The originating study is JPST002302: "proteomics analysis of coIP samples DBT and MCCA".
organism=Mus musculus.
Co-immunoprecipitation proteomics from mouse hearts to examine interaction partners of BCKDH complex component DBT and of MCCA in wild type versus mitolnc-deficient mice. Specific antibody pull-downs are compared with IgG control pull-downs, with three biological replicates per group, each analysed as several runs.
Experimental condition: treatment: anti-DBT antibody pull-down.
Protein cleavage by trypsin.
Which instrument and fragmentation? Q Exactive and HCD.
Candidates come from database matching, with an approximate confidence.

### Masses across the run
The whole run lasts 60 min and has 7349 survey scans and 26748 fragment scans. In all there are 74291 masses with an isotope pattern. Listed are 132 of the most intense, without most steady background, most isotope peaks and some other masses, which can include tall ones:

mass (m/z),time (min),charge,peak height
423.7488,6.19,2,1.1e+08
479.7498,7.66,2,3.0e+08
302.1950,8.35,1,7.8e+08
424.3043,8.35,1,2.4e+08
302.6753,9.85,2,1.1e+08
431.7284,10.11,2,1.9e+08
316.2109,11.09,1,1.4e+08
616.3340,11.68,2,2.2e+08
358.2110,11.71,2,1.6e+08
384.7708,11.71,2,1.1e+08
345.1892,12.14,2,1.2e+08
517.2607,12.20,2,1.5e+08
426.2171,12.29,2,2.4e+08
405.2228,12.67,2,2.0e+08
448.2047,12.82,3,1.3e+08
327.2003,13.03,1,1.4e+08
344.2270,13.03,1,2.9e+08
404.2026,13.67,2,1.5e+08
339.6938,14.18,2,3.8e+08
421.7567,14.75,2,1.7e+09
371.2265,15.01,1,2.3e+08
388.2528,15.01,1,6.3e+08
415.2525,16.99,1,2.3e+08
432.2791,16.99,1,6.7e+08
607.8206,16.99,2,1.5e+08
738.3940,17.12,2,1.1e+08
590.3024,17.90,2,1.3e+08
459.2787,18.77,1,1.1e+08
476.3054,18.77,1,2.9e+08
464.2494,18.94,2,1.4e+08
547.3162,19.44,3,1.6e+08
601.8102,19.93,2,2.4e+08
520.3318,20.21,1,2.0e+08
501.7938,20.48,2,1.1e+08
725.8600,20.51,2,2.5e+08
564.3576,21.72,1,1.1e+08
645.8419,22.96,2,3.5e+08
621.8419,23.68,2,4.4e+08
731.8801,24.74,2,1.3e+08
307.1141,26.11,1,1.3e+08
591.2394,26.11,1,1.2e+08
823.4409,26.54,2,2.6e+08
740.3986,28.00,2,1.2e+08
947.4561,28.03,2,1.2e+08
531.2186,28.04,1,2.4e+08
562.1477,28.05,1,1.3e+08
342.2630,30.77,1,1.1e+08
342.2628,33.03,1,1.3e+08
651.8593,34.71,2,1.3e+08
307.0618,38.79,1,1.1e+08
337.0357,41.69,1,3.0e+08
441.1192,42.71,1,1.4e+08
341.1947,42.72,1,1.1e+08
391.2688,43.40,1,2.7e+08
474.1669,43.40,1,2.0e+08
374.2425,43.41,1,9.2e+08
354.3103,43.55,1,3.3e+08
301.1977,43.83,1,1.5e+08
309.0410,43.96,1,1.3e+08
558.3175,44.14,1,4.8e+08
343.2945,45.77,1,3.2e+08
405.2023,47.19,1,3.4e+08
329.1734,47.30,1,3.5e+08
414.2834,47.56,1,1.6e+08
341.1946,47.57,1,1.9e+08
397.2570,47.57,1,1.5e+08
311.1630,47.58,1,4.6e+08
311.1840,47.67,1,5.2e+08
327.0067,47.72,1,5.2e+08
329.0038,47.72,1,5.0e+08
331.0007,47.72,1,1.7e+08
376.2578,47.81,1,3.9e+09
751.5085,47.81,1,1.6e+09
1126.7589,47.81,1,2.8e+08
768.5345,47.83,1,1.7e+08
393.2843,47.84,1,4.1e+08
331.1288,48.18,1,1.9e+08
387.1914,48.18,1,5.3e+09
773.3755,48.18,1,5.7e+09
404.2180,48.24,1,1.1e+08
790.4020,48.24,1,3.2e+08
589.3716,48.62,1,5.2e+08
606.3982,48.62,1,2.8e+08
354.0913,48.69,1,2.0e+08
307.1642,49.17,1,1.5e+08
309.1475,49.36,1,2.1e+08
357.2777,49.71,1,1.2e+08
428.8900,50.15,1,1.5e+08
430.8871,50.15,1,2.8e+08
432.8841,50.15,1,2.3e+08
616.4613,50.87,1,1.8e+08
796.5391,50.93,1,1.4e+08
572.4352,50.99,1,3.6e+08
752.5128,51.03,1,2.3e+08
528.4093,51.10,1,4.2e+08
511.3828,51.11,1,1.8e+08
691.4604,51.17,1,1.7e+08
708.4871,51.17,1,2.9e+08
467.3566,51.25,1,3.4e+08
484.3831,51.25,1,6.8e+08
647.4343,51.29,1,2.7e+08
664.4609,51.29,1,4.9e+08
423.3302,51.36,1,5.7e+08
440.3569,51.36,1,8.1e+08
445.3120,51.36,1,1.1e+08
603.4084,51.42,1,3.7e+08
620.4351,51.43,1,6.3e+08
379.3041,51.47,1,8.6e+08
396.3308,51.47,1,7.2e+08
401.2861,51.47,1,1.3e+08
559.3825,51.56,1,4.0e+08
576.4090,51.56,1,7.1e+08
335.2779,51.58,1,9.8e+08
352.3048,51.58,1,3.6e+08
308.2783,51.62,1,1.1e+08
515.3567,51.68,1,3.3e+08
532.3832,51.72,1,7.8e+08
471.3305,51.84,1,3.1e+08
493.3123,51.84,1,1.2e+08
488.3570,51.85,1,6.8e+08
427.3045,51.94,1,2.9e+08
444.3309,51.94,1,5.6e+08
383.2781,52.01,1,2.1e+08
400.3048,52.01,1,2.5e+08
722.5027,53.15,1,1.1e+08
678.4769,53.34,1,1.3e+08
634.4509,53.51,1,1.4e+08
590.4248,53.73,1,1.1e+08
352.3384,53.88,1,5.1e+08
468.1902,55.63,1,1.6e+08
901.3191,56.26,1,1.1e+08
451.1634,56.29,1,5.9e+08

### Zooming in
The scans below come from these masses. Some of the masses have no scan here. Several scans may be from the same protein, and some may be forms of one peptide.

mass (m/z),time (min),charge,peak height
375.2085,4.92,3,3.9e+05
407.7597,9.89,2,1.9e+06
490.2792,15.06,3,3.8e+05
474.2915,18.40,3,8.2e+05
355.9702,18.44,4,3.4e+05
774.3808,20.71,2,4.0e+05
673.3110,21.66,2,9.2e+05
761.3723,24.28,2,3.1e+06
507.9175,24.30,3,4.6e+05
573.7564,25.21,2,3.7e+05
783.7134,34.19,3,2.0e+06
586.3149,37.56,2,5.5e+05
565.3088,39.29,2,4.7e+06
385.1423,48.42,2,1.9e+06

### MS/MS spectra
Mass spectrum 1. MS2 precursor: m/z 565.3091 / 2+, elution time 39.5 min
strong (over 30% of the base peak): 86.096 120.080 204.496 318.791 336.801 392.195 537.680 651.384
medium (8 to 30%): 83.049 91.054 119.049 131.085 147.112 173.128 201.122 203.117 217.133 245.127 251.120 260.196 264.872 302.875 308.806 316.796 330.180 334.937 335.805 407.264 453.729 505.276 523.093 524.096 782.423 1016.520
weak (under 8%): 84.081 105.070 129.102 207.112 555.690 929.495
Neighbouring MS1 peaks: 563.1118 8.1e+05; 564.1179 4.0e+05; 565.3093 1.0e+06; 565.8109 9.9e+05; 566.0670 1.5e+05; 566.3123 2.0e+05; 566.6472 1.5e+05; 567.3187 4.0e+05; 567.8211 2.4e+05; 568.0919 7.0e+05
Peak identities: 147.112 (y_1), 260.196 (y_2), 407.264 (y_3), 651.384 (y_5), 782.423 (y_6), 929.495 (y_7), 1016.520 (y_8), 201.122 (b_2), 129.102 (y_1-H2O), 330.180 (b_3-H2O), 173.128 (a_2), 217.133 (int(PF-CO)), 245.127 (int(PF)), 392.195 (int(PFF)), 505.276 (int(PFFL)), 84.081 (imm. K-NH3), 86.096 (imm. L/I), 120.080 (imm. F)
Hits:
1. LSFMPFFLK (99%)

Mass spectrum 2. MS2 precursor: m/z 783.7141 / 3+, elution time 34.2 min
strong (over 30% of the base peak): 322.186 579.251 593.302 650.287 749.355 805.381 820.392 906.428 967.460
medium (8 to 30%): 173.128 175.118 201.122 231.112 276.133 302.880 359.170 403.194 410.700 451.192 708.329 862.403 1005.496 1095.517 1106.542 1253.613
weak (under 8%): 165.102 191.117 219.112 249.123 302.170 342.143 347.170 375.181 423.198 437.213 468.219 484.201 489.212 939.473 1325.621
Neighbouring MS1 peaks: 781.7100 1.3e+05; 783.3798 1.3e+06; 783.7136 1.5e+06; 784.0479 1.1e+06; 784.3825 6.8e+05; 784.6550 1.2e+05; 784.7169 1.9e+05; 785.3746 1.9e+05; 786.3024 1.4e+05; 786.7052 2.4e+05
Peak identities: 175.118 (y_1), 322.186 (y_2), 437.213 (y_3), 219.112 (y_3++), 593.302 (y_5), 708.329 (y_6), 805.381 (y_7), 403.194 (y_7++), 906.428 (y_8), 1005.496 (y_9), 1106.542 (y_10), 1253.613 (y_11), 173.128 (int(TV-CO)), 201.122 (int(TV)), 231.112 (int(FT-H2O)), 249.123 (int(FT)), 276.133 (int(FQ)), 302.170 (int(TVT)), 347.170 (int(AFQ)), 423.198 (int(FQF)), 484.201 (int(PDGVD))
Hits:
1. (carb)-AEAHQAVAFQFTVTPDGVDFR (50%)
2. anything else (50%)

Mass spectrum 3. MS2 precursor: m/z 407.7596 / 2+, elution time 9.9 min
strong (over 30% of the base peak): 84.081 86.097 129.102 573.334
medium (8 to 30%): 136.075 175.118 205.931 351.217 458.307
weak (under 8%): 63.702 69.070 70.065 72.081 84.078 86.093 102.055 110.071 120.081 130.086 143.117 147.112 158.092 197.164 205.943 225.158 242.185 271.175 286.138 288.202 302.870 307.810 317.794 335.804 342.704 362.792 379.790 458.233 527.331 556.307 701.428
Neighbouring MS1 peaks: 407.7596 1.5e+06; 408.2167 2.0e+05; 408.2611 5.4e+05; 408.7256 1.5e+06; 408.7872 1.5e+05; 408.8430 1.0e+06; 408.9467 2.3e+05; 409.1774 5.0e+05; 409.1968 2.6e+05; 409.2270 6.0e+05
Peak identities: 175.118 (y_1), 288.202 (y_2), 458.307 (y_4), 573.334 (y_5), 701.428 (y_6), 351.217 (y_6++), 242.185 (b_2), 158.092 (y_1-NH3), 271.175 (y_2-NH3), 556.307 (y_5-NH3), 342.704 (y_6-NH3++), 225.158 (b_2-NH3), 286.138 (int(N(deam)GI)), 84.081 (imm. K-NH3), 86.097 (imm. L/I)
Hits:
1. IKN(deam)GILR (99%)

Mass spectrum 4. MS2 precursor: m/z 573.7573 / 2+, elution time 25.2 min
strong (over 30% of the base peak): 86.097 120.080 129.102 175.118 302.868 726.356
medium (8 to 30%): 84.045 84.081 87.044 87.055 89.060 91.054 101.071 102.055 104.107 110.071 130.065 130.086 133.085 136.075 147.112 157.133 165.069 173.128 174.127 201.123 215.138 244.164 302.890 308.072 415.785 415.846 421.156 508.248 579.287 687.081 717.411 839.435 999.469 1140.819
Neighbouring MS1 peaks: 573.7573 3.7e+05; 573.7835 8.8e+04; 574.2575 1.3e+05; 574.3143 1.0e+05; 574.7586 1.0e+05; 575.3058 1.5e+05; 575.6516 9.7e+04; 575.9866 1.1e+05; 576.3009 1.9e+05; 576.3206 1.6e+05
Peak identities: 175.118 (y_1), 508.248 (y_4), 579.287 (y_5), 726.356 (y_6), 839.435 (y_7), 999.469 (y_8), 308.072 (b_2), 421.156 (b_3), 86.097 (imm. L/I), 120.080 (imm. F)
Hits:
1. M(ox)C(cam)LFAGFQ(deam)R (95%)

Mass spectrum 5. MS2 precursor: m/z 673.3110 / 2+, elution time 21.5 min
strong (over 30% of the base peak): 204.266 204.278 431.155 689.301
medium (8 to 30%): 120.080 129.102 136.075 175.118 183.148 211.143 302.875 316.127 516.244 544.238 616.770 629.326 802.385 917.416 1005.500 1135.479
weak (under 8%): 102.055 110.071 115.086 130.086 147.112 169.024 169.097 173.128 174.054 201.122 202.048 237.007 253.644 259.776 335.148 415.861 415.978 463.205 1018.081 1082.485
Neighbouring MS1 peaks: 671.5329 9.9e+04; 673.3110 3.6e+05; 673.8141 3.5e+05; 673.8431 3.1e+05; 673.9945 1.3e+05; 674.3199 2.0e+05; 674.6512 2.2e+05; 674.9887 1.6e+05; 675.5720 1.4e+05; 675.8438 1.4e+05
Peak identities: 175.118 (y_1), 335.148 (y_2), 463.205 (y_3), 689.301 (y_5), 802.385 (y_6), 917.416 (y_7), 1135.479 (y_8), 616.770 (y_9++), 211.143 (b_2), 544.238 (b_4), 183.148 (a_2), 516.244 (a_4), 316.127 (int(PW(diox))), 431.155 (int(PW(diox)D)), 102.055 (imm. E)
Hits:
1. LPW(diox)DIPEQC(cam)R (90%)

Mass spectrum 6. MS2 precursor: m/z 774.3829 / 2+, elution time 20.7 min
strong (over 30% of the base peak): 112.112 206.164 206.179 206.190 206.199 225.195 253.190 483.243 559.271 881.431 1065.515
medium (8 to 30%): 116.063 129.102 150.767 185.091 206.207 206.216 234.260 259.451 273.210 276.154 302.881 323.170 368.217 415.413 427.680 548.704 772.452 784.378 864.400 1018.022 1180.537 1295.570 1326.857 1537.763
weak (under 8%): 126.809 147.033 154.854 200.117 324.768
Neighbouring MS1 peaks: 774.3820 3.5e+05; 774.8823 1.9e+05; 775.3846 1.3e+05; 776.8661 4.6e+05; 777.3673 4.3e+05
Peak identities: 276.154 (y_2), 559.271 (y_5), 784.378 (y_7), 881.431 (y_8), 1065.515 (y_10), 1180.537 (y_11), 1295.570 (y_12), 253.190 (b_2), 368.217 (b_3), 483.243 (b_4), 129.102 (y_1-H2O), 864.400 (y_8-NH3), 112.112 (a_1), 225.195 (a_2), 185.091 (int(PS)), 323.170 (int(PPQ))
Hits:
1. (+26)-ILDDPSPPQPGEEK (80%)
2. anything else (20%)

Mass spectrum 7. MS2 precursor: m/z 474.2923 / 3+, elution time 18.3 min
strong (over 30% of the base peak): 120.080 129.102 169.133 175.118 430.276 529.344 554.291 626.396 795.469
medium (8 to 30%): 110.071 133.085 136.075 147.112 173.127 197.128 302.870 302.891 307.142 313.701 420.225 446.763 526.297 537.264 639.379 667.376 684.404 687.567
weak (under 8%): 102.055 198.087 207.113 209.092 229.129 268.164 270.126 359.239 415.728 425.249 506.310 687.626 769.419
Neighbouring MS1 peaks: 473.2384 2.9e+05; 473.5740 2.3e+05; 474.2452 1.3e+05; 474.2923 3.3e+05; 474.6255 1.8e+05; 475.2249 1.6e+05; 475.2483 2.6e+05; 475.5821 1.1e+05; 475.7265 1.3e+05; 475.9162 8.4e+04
Peak identities: 175.118 (y_1), 359.239 (y_3), 430.276 (y_4), 529.344 (y_5), 626.396 (y_6), 313.701 (y_6++), 425.249 (b_3), 554.291 (b_4), 667.376 (b_5), 795.469 (b_6), 446.763 (b_7++), 229.129 (y_2-NH3), 537.264 (b_4-NH3), 526.297 (a_4), 639.379 (a_5), 169.133 (int(PV-CO)), 197.128 (int(PV)), 268.164 (int(PVA)), 102.055 (imm. E)
Hits:
1. (+26)-LREELKPVALAR (85%)
2. anything else (15%)

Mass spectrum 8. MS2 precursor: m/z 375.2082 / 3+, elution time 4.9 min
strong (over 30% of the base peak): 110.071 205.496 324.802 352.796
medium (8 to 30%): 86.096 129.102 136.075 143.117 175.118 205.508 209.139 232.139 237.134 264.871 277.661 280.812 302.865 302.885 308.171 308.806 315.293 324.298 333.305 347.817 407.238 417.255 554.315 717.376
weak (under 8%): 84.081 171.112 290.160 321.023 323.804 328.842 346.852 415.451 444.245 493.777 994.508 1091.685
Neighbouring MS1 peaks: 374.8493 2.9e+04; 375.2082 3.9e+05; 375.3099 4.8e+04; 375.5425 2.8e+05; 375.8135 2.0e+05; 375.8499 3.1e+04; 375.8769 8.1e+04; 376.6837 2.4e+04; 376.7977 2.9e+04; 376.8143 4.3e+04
Peak identities: 175.118 (y_1), 232.139 (y_2), 417.255 (y_3), 554.315 (y_4), 277.661 (y_4++), 717.376 (y_5), 444.245 (y_7++), 493.777 (y_8++), 237.134 (b_2), 308.171 (b_3), 407.238 (b_4), 290.160 (b_3-H2O), 209.139 (a_2), 143.117 (int(VA-CO)), 171.112 (int(VA)), 110.071 (imm. H), 136.075 (imm. Y)
Hits:
1. HVAVYHK(cam)GR (75%)
2. anything else (25%)

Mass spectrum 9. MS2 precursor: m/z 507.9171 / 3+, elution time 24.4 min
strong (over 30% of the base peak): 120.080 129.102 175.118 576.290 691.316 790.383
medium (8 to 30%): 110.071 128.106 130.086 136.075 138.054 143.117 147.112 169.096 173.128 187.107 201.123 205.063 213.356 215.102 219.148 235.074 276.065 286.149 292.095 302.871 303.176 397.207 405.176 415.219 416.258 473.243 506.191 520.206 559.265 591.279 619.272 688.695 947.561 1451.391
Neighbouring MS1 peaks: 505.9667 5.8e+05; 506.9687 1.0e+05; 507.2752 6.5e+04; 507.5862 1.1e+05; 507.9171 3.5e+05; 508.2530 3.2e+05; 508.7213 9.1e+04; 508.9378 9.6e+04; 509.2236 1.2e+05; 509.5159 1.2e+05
Peak identities: 175.118 (y_1), 303.176 (y_2), 416.258 (y_3), 576.290 (y_4), 691.316 (y_5), 790.383 (y_6), 215.102 (b_2), 415.219 (b_4), 619.272 (b_6), 286.149 (y_2-NH3), 559.265 (y_4-NH3), 397.207 (b_4-H2O), 187.107 (a_2), 591.279 (a_6), 173.128 (int(IS-CO)), 201.123 (int(IS)), 205.063 (int(M(ox)G)), 235.074 (int(SM(ox))), 276.065 (int(DC(cam))), 292.095 (int(SM(ox)G)), 405.176 (int(ISM(ox)G))
Hits:
1. VDISM(ox)GLVDC(cam)IQR (99%)

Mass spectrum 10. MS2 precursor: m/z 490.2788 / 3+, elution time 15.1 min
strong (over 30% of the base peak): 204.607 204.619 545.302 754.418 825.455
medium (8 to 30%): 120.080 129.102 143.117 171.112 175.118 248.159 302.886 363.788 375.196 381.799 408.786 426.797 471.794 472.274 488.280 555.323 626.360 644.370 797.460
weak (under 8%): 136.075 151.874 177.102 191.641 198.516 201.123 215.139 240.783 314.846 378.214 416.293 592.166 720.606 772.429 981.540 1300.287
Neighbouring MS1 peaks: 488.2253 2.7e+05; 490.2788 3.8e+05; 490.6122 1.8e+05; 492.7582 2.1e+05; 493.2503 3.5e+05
Peak identities: 175.118 (y_1), 375.196 (y_3), 488.280 (y_4), 545.302 (y_5), 644.370 (y_6), 772.429 (y_8), 555.323 (b_5), 626.360 (b_6), 754.418 (b_8), 825.455 (b_9), 981.540 (b_11), 797.460 (a_9), 143.117 (int(VA-CO)), 171.112 (int(VA)), 201.123 (int(TV))
Hits:
1. TRPTVAAGAVGLAQ(deam)R (98%)

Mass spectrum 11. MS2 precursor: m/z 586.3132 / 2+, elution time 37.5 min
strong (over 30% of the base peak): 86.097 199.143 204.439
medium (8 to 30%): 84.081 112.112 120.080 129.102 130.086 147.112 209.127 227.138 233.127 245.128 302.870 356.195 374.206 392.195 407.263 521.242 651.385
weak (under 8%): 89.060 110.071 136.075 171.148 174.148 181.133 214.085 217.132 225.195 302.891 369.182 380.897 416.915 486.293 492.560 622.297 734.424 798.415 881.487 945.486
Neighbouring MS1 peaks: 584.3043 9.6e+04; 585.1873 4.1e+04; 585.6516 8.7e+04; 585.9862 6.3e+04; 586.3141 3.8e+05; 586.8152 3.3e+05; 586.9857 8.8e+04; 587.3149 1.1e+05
Relative to scan 1, this peptide measures about 42.01 Da heavier. Recurring here: that scan's y_1, y_3 and y_5.
Peak identities: 147.112 (y_1), 407.263 (y_3), 651.385 (y_5), 798.415 (y_6), 945.486 (y_7), 227.138 (b_2), 374.206 (b_3), 521.242 (b_4), 129.102 (y_1-H2O), 130.086 (y_1-NH3), 734.424 (y_6-CH4SO), 881.487 (y_7-CH4SO), 209.127 (b_2-H2O), 356.195 (b_3-H2O), 112.112 (a_1), 199.143 (a_2), 217.132 (int(PF-CO)), 245.128 (int(PF)), 392.195 (int(PFF)), 84.081 (imm. K-NH3), 86.097 (imm. L/I), 120.080 (imm. F)
Hits:
1. (+26)-LSFM(ox)PFFLK (85%)
2. anything else (15%)

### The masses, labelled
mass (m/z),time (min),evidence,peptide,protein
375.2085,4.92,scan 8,HVAVYHK(cam)GR (uncertain),"Cpt1b, if the peptide is right"
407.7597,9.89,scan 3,IKN(deam)GILR,Cpt1b
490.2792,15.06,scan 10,TRPTVAAGAVGLAQ(deam)R,Acadm
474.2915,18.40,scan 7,(+26)-LREELKPVALAR,Dbt
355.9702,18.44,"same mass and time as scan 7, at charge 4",(+26)-LREELKPVALAR,Dbt
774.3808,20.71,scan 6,(+26)-ILDDPSPPQPGEEK (uncertain),"Cpt1b, if the peptide is right"
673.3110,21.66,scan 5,LPW(diox)DIPEQC(cam)R,Cpt1b
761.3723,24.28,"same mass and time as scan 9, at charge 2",VDISM(ox)GLVDC(cam)IQR,Cpt1b
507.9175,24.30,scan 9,VDISM(ox)GLVDC(cam)IQR,Cpt1b
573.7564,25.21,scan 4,M(ox)C(cam)LFAGFQ(deam)R,Hnrnpu
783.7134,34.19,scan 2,(carb)-AEAHQAVAFQFTVTPDGVDFR (only a guess),"Cpt1b, if the peptide is right"
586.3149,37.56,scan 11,(+26)-LSFM(ox)PFFLK,Dbt
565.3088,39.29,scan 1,LSFMPFFLK,Dbt
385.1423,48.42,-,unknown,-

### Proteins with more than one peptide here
- Scans 1, 7 and 11: 2 peptides of Lipoamide acyltransferase component of branched-chain alpha-keto acid dehydrogenase complex, mitochondrial (Dbt, P53395). These scans cover residues 290-301 and 305-313 of its 482 residues.
- Scans 3, 5 and 9: 3 peptides of Carnitine O-palmitoyltransferase 1, muscle isoform (Cpt1b, Q924X2). These scans cover residues 46-52, 77-89 and 518-527 of its 772 residues. Scans 2, 6 and 8 may belong here too.